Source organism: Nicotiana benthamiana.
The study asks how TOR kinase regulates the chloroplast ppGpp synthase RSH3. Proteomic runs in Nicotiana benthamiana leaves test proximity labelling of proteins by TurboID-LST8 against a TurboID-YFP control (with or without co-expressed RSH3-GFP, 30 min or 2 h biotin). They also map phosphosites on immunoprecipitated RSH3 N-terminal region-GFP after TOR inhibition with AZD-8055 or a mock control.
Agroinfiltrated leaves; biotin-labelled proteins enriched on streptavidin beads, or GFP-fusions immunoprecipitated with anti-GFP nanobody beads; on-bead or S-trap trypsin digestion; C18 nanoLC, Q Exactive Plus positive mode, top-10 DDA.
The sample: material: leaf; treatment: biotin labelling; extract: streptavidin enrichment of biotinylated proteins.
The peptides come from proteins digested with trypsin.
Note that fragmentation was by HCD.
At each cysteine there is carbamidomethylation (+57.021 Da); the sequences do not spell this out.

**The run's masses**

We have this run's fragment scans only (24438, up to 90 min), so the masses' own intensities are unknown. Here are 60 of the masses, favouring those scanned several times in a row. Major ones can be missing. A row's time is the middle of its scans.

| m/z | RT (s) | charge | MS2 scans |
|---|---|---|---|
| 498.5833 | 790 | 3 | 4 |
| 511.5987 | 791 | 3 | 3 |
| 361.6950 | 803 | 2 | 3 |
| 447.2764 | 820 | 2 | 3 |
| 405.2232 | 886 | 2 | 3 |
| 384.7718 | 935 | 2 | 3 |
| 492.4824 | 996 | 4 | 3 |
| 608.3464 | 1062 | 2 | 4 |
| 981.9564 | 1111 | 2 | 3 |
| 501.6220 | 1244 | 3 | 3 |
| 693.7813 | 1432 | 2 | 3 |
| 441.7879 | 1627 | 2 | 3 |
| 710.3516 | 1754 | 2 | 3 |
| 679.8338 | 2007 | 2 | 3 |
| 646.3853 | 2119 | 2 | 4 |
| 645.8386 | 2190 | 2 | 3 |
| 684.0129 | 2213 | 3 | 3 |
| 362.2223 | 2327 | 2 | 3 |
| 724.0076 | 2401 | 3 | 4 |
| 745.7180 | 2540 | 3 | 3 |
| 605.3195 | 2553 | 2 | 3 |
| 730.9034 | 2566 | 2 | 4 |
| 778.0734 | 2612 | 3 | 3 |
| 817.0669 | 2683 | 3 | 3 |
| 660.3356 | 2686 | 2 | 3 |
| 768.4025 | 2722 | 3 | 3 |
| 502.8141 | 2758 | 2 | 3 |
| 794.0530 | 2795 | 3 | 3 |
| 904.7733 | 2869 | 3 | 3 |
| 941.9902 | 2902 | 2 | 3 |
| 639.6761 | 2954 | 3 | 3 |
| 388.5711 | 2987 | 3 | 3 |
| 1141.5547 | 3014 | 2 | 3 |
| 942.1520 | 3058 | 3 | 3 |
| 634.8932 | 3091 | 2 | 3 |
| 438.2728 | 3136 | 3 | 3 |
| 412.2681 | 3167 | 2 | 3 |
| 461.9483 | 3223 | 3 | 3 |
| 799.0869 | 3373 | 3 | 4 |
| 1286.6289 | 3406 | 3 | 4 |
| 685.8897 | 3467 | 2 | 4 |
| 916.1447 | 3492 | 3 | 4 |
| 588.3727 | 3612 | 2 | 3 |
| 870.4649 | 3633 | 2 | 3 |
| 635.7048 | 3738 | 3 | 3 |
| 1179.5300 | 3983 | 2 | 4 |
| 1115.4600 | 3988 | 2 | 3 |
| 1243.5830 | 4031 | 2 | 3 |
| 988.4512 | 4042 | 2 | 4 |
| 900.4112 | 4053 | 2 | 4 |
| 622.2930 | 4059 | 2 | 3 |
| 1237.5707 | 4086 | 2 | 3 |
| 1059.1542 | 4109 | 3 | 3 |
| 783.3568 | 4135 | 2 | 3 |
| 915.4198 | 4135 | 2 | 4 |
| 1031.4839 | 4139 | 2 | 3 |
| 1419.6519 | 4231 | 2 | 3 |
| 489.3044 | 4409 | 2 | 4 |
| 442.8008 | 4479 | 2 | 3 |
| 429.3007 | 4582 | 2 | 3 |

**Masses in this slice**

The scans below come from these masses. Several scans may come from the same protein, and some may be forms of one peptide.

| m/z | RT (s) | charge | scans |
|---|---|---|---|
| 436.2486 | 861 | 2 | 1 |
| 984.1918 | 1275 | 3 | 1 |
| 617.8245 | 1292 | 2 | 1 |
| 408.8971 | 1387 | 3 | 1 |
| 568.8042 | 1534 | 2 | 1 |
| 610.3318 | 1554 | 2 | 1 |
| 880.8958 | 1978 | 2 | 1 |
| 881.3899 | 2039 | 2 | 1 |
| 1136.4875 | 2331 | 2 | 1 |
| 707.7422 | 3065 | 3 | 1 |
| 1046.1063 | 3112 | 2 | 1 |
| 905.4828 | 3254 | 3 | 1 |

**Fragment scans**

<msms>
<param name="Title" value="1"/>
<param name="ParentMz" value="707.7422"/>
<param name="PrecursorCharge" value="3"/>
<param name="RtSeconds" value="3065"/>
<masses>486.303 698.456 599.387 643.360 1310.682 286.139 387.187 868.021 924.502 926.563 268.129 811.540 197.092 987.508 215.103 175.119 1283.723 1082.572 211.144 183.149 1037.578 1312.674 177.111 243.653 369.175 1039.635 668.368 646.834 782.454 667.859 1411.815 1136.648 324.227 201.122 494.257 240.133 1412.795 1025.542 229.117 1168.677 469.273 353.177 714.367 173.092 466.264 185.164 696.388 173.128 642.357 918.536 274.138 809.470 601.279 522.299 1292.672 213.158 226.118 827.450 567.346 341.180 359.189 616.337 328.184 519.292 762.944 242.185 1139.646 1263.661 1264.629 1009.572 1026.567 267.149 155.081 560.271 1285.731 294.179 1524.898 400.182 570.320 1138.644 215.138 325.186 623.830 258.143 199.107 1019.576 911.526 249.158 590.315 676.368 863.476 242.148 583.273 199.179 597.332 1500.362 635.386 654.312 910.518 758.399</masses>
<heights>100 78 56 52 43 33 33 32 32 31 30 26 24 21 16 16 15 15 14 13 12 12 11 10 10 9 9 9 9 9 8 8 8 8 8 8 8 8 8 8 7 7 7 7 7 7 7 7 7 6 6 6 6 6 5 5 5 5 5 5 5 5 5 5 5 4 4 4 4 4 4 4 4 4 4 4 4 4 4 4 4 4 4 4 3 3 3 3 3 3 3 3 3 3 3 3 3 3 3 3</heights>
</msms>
Matched peaks:
y1+ +R 175.119
y4+ +PTI 486.303
y4++ 243.653
y5+ +I 599.387
y6+ +V 698.456
y7+ +I 811.540
y8+ +D 926.563
y11+ +DEL 1283.723
y11++ 642.357
y12+ +K 1411.815
y13+ +L 1524.898
y15++ +PL 868.021
y16++ +T 918.536
b2+ +AT 173.092
b3+ +P[Oxidation] 286.139
b4+ +T 387.187
b10+ 1082.572
b12+ +LD 1310.682
y4-NH3+ 469.273
b2-H2O+ 155.081
b3-H2O+ 268.129
b4-H2O+ 369.175
b12-H2O+ 1292.672
b12-H2O++ 646.834
a3+ 258.143
a4+ 359.189
PL-CO internal 183.149
IV-CO internal 185.164
TP[Oxidation]-H2O internal 197.092
TP internal 199.107
LD-CO internal 201.122
PL internal 211.144
IV internal 213.158
TP[Oxidation] internal 215.103
TI internal 215.138
LD internal 229.117
LK internal 242.185
PLL internal 324.227
DIV internal 328.184
PLLKD internal 567.346
PLLKDE internal 696.388
ID: ATP[Oxidation]TPLLKDELDIVIPTIR 90%

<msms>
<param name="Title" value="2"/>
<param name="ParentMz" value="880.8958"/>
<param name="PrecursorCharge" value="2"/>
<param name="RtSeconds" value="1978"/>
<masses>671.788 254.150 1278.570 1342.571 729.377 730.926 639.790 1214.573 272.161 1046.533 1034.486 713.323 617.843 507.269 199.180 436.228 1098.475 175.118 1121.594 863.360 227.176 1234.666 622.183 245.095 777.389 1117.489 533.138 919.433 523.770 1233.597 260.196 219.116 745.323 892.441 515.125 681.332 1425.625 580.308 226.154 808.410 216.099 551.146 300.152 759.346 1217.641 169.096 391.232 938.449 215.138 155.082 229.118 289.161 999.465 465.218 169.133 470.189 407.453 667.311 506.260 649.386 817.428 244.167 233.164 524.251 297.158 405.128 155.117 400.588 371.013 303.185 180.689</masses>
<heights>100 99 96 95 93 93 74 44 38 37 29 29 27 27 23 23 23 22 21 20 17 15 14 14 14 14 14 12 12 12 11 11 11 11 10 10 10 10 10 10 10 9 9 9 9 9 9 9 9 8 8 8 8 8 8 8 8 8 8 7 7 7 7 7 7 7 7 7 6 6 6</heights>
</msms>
Matched peaks:
y1+ +R 175.118
y2+ +N 289.161
y3+ +F 436.228
y4+ +A 507.269
y8+ 938.449
y9+ +C 1098.475
y11+ +PM[Oxidation] 1342.571
y11++ 671.788
y12++ +F 745.323
b3+ +GTL 272.161
y7-CH4SO+ 817.428
y9-CH4SO+ 1034.486
y11-CH4SO+ 1278.570
y11-CH4SO++ 639.790
y12-CH4SO++ 713.323
b3-H2O+ 254.150
b7-CH4SO+ 759.346
a3+ 244.167
PM[Oxidation]C internal 405.128
ID: GTLFPM[Oxidation]CGM[Oxidation]NLAFNR 85%

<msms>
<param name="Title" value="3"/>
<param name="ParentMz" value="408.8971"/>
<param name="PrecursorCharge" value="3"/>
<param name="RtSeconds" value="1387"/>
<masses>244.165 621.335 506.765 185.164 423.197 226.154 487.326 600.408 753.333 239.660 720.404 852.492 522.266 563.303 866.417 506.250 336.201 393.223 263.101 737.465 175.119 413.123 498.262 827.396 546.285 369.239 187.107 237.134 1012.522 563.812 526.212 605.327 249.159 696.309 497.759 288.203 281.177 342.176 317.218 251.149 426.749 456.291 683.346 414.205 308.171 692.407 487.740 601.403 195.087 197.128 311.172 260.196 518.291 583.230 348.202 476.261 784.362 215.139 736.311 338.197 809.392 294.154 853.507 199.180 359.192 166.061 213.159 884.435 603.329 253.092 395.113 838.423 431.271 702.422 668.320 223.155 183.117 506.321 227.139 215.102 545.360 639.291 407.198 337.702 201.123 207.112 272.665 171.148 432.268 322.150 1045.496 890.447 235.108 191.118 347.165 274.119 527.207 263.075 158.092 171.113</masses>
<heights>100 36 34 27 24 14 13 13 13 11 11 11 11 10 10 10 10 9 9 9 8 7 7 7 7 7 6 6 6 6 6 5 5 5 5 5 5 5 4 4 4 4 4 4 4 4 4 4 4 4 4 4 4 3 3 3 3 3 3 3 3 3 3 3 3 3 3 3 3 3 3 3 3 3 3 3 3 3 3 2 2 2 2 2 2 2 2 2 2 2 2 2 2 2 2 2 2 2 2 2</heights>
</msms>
Matched peaks:
y2+ +IK 260.196
y3+ +G 317.218
y5+ +GL 487.326
y5++ 244.165
y6+ +L 600.408
y7+ +H 737.465
y7++ 369.239
y8+ +D 852.492
y8++ 426.749
y9+ +C 1012.522
y9++ 506.765
y10++ +I 563.303
b2+ +VI 213.159
y9-H2O++ 497.759
b8-H2O+ 890.447
a2+ 185.164
HLG internal 308.171
CDH internal 413.123
DHLG internal 423.197
ID: VICDHLGLGIK 99%

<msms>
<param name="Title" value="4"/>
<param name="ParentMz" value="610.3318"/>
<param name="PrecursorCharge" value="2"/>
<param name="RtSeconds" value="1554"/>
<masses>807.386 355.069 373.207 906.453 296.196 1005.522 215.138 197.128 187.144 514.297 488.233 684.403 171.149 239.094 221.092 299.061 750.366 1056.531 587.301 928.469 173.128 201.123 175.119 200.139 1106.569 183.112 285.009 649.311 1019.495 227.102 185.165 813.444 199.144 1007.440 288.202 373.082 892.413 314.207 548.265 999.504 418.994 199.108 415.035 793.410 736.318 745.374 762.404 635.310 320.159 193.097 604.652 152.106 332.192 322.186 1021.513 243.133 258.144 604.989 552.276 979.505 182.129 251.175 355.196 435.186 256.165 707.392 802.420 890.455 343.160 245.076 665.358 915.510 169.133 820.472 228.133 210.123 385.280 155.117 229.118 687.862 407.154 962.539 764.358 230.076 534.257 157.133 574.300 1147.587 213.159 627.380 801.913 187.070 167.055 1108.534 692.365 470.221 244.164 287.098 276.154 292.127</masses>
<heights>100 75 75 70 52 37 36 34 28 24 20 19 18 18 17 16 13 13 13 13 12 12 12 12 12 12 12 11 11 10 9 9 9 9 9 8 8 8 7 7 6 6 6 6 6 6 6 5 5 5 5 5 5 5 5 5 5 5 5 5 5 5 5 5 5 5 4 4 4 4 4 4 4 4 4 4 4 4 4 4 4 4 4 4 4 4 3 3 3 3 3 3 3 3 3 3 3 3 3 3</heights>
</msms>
Matched peaks:
y2+ +EK 276.154
y3+ +P 373.207
y4+ +D 488.233
y5+ +V 587.301
y6+ +Y 750.366
y7+ +G 807.386
y8+ +V 906.453
y9+ +V 1005.522
y10+ +T 1106.569
b2+ +LT 215.138
b3+ +V 314.207
y2-H2O+ 258.144
y3-H2O+ 355.196
y4-H2O+ 470.221
b2-H2O+ 197.128
b3-H2O+ 296.196
a2+ 187.144
VV-CO internal 171.149
TV-CO internal 173.128
TV-H2O internal 183.112
PE-CO internal 199.108
VV internal 199.144
TV internal 201.123
PE internal 227.102
VVG internal 256.165
VGY internal 320.159
GYVD internal 435.186
ID: LTVVGYVDPEK 99%
Probably co-isolated: YGADEGLPELR, 2+, precursor 610.30. Ions: y1+ 175.119, b2+ 221.092, y2+ 288.202, b3+ 292.127, b4+ 407.154, y4+ 514.297, y5+ 627.380, y6+ 684.403, y7+ 813.444, y8+ 928.469, y9+ 999.504, y10+ 1056.531

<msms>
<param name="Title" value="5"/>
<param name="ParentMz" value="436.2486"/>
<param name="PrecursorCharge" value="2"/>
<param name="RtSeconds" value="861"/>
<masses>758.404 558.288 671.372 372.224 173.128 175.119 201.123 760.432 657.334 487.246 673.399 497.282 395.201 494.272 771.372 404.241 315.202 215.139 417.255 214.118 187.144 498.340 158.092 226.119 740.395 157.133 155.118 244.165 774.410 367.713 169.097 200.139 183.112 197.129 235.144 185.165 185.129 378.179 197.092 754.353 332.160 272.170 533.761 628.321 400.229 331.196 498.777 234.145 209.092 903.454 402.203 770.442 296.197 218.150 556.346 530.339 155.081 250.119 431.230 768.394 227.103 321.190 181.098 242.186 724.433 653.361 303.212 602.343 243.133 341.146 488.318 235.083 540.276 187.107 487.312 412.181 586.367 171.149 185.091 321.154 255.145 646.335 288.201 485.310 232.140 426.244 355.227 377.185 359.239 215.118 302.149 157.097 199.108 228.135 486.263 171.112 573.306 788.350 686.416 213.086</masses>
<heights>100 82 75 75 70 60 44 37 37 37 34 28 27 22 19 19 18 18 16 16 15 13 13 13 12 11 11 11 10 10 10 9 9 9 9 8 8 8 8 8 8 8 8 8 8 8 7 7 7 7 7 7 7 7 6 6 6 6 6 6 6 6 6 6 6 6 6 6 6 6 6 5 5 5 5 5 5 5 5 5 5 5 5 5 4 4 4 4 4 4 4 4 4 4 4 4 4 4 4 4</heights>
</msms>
Matched peaks:
y2+ +AK 218.150
y3+ +P 315.202
y4+ +G 372.224
y5+ +D 487.246
y6+ +A 558.288
y7+ +I 671.372
y8+ +S 758.404
b2+ +LS 201.123
y2-H2O+ 200.139
y6-H2O+ 540.276
y7-H2O+ 653.361
y8-H2O+ 740.395
b2-H2O+ 183.112
b3-H2O+ 296.197
a2+ 173.128
GPA internal 226.119
ADGP internal 341.146
ID: LSIADGPAK 99%
Probably co-isolated: NKYEDEINKR, 3+, precursor 436.89. Ions: y1+ 175.119, y2+ 303.212, y3+ 417.255, y4+ 530.339, y6+ 774.410, y7+ 903.454

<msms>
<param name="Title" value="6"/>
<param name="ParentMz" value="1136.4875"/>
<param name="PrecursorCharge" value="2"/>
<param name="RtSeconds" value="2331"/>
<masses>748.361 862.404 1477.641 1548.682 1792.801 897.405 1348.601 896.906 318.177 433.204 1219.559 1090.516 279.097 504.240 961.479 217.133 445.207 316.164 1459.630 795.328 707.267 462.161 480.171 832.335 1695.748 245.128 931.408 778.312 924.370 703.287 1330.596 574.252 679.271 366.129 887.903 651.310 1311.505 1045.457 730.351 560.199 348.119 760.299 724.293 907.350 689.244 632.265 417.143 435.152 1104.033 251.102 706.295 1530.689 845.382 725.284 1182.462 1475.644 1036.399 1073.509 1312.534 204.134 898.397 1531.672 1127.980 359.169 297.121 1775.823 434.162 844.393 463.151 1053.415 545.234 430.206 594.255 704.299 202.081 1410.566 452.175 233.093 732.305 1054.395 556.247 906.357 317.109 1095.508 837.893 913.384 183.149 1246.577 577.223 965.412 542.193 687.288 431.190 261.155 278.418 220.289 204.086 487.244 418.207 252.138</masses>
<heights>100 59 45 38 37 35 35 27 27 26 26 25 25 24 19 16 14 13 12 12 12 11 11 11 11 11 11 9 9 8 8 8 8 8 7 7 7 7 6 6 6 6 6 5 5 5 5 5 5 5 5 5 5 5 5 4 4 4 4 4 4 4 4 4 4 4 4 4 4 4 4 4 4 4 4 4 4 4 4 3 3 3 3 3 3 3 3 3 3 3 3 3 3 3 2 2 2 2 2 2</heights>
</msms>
Matched peaks:
y2+ +GK 204.134
y3+ +G 261.155
y4+ +G 318.177
y5+ +D 433.204
y6+ +A 504.240
y7+ +F 651.310
y8+ +P 748.361
y9+ +N 862.404
y10+ +V 961.479
y11+ +E 1090.516
y12+ +E 1219.559
y13+ +E 1348.601
y14+ +E 1477.641
y15+ +A 1548.682
y16+ +F 1695.748
y17+ +P 1792.801
y17++ 896.906
b2+ +YD 279.097
b3+ +S 366.129
b4+ +N 480.171
b5+ +P 577.223
b6+ +F 724.293
b7+ +A 795.328
b8+ +E 924.370
b9+ +E 1053.415
b10+ +E 1182.462
b11+ +E 1311.505
b12+ +V 1410.566
y8-H2O+ 730.351
y9-H2O+ 844.393
y9-NH3+ 845.382
y13-H2O+ 1330.596
y14-H2O+ 1459.630
y17-H2O++ 887.903
b3-H2O+ 348.119
b4-H2O+ 462.161
b5-NH3+ 560.199
b6-NH3+ 707.267
b8-H2O+ 906.357
b8-NH3+ 907.350
a2+ 251.102
a4+ 452.175
p-NH3++ 1127.980
SN internal 202.081
PF-CO internal 217.133
PF internal 245.128
PFA internal 316.164
DSN internal 317.109
NPF internal 359.169
NPFA internal 430.206
PFAD internal 431.190
PFAE internal 445.207
PFADGG internal 545.234
PFAEE internal 574.252
y17++ iso1 897.405
ID: YDSNPFAEEEEVNPFADGGGK 99%

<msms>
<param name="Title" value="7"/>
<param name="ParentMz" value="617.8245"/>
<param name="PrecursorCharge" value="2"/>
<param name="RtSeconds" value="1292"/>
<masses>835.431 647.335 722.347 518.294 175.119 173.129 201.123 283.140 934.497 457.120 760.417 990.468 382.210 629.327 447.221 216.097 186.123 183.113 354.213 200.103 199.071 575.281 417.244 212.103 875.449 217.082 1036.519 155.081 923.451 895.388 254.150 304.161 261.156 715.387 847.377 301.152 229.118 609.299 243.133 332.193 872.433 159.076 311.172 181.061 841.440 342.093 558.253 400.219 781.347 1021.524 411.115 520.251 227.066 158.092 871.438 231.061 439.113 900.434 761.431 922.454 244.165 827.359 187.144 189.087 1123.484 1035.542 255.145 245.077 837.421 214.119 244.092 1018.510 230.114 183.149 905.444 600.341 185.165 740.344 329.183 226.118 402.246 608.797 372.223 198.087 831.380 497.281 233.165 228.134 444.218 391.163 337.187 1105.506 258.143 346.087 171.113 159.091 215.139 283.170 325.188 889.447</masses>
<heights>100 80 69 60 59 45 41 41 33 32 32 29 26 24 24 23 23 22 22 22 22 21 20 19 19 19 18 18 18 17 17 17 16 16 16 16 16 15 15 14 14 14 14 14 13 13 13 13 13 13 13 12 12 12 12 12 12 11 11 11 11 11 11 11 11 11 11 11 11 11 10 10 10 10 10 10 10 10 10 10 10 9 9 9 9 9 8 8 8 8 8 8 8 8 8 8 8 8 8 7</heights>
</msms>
Matched peaks:
y2+ +NK 261.156
y3+ +A 332.193
y4+ +D 447.221
y5+ +Q 575.281
y6+ +F 722.347
y7+ +L 835.431
y8+ +V 934.497
y9+ +T 1035.542
b3+ +AGA 200.103
b4+ +T 301.152
b5+ +V 400.219
y5-NH3+ 558.253
b4-H2O+ 283.140
b5-H2O+ 382.210
a5+ 372.223
GAT-H2O internal 212.103
GAT internal 230.114
GATV internal 329.183
FQD internal 391.163
ID: AGATVLFQDANK 99%

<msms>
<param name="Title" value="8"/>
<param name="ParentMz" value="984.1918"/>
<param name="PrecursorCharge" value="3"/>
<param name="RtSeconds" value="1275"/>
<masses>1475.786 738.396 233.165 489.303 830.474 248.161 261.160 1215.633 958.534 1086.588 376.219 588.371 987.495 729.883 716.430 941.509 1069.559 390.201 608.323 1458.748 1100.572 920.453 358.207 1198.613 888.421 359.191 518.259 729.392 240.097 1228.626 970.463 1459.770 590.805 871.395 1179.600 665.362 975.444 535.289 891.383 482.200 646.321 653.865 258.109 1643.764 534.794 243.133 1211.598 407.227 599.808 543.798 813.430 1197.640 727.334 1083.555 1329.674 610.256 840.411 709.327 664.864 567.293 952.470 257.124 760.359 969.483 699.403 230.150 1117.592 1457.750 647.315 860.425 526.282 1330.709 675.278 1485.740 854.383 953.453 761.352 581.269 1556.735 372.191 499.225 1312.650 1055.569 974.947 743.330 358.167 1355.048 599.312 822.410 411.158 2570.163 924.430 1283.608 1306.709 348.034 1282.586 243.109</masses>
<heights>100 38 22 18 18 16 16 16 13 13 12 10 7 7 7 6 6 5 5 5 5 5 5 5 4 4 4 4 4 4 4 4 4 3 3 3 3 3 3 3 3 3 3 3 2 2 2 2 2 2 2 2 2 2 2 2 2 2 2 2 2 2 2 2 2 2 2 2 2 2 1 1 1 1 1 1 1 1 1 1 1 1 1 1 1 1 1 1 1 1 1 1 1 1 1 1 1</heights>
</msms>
Matched peaks: no ion series assigned
ID: unassigned

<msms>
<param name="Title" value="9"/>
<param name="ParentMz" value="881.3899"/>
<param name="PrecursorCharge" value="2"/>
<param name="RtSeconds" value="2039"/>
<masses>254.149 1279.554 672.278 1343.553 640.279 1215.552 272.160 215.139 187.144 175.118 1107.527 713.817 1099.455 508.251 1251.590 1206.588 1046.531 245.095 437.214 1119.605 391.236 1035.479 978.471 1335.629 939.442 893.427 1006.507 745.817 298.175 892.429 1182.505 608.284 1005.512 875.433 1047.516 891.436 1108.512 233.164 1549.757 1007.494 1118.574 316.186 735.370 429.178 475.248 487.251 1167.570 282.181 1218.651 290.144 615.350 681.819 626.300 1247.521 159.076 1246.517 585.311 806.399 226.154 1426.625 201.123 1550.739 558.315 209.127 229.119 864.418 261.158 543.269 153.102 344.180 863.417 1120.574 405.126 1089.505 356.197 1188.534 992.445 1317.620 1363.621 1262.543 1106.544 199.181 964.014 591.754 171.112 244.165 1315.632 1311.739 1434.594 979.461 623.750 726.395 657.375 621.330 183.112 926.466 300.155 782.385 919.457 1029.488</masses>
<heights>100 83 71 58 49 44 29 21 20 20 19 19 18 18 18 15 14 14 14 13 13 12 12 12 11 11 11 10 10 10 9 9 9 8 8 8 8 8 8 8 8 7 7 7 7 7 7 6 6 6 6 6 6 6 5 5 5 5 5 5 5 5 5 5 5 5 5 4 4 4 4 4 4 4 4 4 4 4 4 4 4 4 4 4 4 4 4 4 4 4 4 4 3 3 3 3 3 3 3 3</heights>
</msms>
Matched peaks:
y1+ +R 175.118
y2+ +D 290.144
y3+ +F 437.214
y4+ +A 508.251
y5+ +L 621.330
y6+ +N 735.370
y8+ +GM[Oxidation] 939.442
y9+ +C 1099.455
y10+ +M[Oxidation] 1246.517
y10++ 623.750
y11+ +P 1343.553
y11++ 672.278
y12++ +F 745.817
b2+ +GT 159.076
b3+ +L 272.160
y8-CH4SO+ 875.433
y10-CH4SO+ 1182.505
y10-CH4SO++ 591.754
y11-CH4SO+ 1279.554
y11-CH4SO++ 640.279
y12-CH4SO+ 1426.625
y12-CH4SO++ 713.817
b3-H2O+ 254.149
a3+ 244.165
PM[Oxidation]C internal 405.126
y10+ iso1 1247.521
ID: GTLFPM[Oxidation]CGM[Oxidation]NLAFDR 99%

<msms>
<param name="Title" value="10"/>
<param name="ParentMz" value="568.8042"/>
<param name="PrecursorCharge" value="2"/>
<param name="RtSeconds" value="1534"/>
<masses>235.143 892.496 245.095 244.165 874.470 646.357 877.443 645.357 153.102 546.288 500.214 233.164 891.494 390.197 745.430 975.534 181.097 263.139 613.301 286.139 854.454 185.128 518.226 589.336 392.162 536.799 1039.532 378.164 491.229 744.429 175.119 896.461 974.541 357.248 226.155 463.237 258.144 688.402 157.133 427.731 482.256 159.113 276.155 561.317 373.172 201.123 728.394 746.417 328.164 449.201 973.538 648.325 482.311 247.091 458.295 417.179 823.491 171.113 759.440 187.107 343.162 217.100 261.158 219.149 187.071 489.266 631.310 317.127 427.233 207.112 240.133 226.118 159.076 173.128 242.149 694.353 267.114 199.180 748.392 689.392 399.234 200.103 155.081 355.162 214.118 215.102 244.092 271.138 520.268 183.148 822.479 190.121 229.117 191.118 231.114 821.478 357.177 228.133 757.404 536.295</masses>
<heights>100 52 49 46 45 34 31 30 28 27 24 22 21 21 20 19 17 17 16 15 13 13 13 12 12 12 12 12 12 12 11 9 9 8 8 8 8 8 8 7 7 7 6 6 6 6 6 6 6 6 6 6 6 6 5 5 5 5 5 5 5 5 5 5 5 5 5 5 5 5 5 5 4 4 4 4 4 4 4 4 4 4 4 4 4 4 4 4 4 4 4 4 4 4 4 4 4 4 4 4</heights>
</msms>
Matched peaks:
y2+ +PK 244.165
y3+ +I 357.248
y4+ +T 458.295
y5+ +M 589.336
y6+ +V 688.402
y7+ +A 759.440
y8+ +D 874.470
y9+ +V 973.538
b2+ +YV 263.139
b3+ +D 378.164
b4+ +A 449.201
y2-H2O+ 226.155
a2+ 235.143
VDA internal 286.139
DAVM internal 417.179
ID: YVDAVMTIPK 99%

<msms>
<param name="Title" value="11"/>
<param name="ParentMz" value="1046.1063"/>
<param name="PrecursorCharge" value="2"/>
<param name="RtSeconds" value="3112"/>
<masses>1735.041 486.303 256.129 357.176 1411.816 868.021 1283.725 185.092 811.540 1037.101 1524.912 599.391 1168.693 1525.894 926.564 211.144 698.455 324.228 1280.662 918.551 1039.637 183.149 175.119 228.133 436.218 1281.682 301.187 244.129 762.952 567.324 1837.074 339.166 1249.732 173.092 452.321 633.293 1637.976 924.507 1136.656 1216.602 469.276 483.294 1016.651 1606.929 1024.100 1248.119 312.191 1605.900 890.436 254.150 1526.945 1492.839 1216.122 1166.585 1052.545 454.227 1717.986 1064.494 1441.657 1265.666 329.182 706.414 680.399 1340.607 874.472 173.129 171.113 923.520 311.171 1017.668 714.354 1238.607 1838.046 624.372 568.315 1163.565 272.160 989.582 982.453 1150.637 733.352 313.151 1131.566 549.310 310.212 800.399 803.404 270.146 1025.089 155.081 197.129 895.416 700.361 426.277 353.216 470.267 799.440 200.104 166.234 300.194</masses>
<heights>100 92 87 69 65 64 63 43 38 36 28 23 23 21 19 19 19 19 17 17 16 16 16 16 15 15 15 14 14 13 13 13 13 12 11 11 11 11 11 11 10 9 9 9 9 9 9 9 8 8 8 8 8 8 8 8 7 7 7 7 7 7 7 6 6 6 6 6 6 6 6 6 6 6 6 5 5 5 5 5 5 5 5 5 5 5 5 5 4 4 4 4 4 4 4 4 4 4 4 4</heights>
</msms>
Matched peaks:
y1+ +R 175.119
y4+ +PTI 486.303
y5+ +I 599.391
y6+ +V 698.455
y7+ +I 811.540
y8+ +D 926.564
y9+ +L 1039.637
y10+ +E 1168.693
y11+ +D 1283.725
y12+ +K 1411.816
y12++ 706.414
y13+ +L 1524.912
y13++ 762.952
y14+ +L 1637.976
y15+ +P 1735.041
y15++ 868.021
y16++ +T 918.551
y18++ +AA 989.582
b2+ +[Acetyl]-AA 185.092
b3+ +A 256.129
b4+ +T 357.176
b5+ +P 454.227
b6+ +L 567.324
b7+ +L 680.399
b9+ +KD 923.520
b10+ +E 1052.545
b12+ +LD 1280.662
b14+ +IV 1492.839
b15+ +I 1605.900
y4-NH3+ 469.276
y15-NH3+ 1717.986
b4-H2O+ 339.166
b5-H2O+ 436.218
b6-H2O+ 549.310
a3+ 228.133
a4+ 329.182
p-H2O++ 1037.101
AT-H2O internal 155.081
AT internal 173.092
PL-CO internal 183.149
PL internal 211.144
KD internal 244.129
ATP internal 270.146
VIP internal 310.212
TPL internal 312.191
PLL internal 324.228
PLLK internal 452.321
ID: [Acetyl]-AAATPLLKDELDIVIPTIR 99%

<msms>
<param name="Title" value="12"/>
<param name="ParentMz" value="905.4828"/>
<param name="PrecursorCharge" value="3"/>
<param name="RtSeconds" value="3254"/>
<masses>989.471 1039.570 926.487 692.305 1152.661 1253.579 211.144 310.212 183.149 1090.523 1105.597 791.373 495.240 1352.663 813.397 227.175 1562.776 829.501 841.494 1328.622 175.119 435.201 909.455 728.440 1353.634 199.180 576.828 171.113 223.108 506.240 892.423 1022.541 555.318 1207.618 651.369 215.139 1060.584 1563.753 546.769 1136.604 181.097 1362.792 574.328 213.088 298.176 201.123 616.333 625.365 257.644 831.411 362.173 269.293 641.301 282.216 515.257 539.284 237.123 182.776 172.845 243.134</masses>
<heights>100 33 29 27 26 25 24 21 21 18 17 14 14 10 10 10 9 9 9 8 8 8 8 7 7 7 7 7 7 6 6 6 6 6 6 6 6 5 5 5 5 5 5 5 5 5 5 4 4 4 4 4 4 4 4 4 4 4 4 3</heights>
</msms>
Matched peaks:
y3+ +CQK 435.201
y4+ +A 506.240
y6+ +GE 692.305
y7+ +V 791.373
y8+ +T 892.423
y9+ +P 989.471
y9++ 495.240
y10+ +T 1090.523
y11+ +Y 1253.579
y12+ +V 1352.663
y14+ +PI 1562.776
b2+ +LL 227.175
b8+ 926.487
b9+ +L 1039.570
b10+ +L 1152.661
b12+ +PI 1362.792
b6-NH3+ 651.369
b8-NH3+ 909.455
b9-NH3+ 1022.541
a2+ 199.180
LP-CO internal 183.149
TV internal 201.123
LP internal 211.144
EL-CO internal 215.139
EL internal 243.134
PTV internal 298.176
PIV internal 310.212
YTP internal 362.173
PIVYT internal 574.328
ID: LLIDNVEELLPIVYTPTVGEACQK 99%

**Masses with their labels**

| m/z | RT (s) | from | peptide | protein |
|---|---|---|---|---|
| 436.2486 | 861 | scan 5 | LSIADGPAK | a variant or close relative of UDP-arabinopyranose mutase (A0A1U7XZ24) |
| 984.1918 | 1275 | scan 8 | unlabelled | - |
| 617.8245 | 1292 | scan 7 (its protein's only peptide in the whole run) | AGATVLFQDANK | PsbP domain-containing protein 2, chloroplastic-like isoform X1 (A0A1S3YJ19) (rests on one peptide) |
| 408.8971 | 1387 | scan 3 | VICDHLGLGIK | UDP-arabinopyranose mutase (A0A1U7XZ24) |
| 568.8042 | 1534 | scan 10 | YVDAVMTIPK | UDP-arabinopyranose mutase (A0A1U7XZ24) |
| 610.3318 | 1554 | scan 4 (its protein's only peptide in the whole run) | LTVVGYVDPEK | Heavy metal-associated isoprenylated plant protein 26-like (A0A1U7XXE1) (rests on one peptide) |
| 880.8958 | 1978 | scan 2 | GTLFPM[Oxidation]CGM[Oxidation]NLAFNR | a variant or close relative of UDP-arabinopyranose mutase (A0A1U7XZ24) |
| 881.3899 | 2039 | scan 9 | GTLFPM[Oxidation]CGM[Oxidation]NLAFDR | UDP-arabinopyranose mutase (A0A1U7XZ24) |
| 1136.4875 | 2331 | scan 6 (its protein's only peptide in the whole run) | YDSNPFAEEEEVNPFADGGGK | Secretory carrier-associated membrane protein (A0A1U7W892) (rests on one peptide) |
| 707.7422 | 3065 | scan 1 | ATP[Oxidation]TPLLKDELDIVIPTIR | a variant or close relative of UDP-arabinopyranose mutase (A0A1U7XZ24) |
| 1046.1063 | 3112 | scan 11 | [Acetyl]-AAATPLLKDELDIVIPTIR | a variant or close relative of UDP-arabinopyranose mutase (A0A1U7XZ24) |
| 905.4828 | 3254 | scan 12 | LLIDNVEELLPIVYTPTVGEACQK | Malic enzyme (A0A1U7WMN8) |

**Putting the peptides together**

- Scans 1, 2, 3, 5, 9, 10 and 11: 7 peptides of UDP-arabinopyranose mutase (LOC104238946, A0A1U7XZ24, Nicotiana sylvestris) or of its close relatives.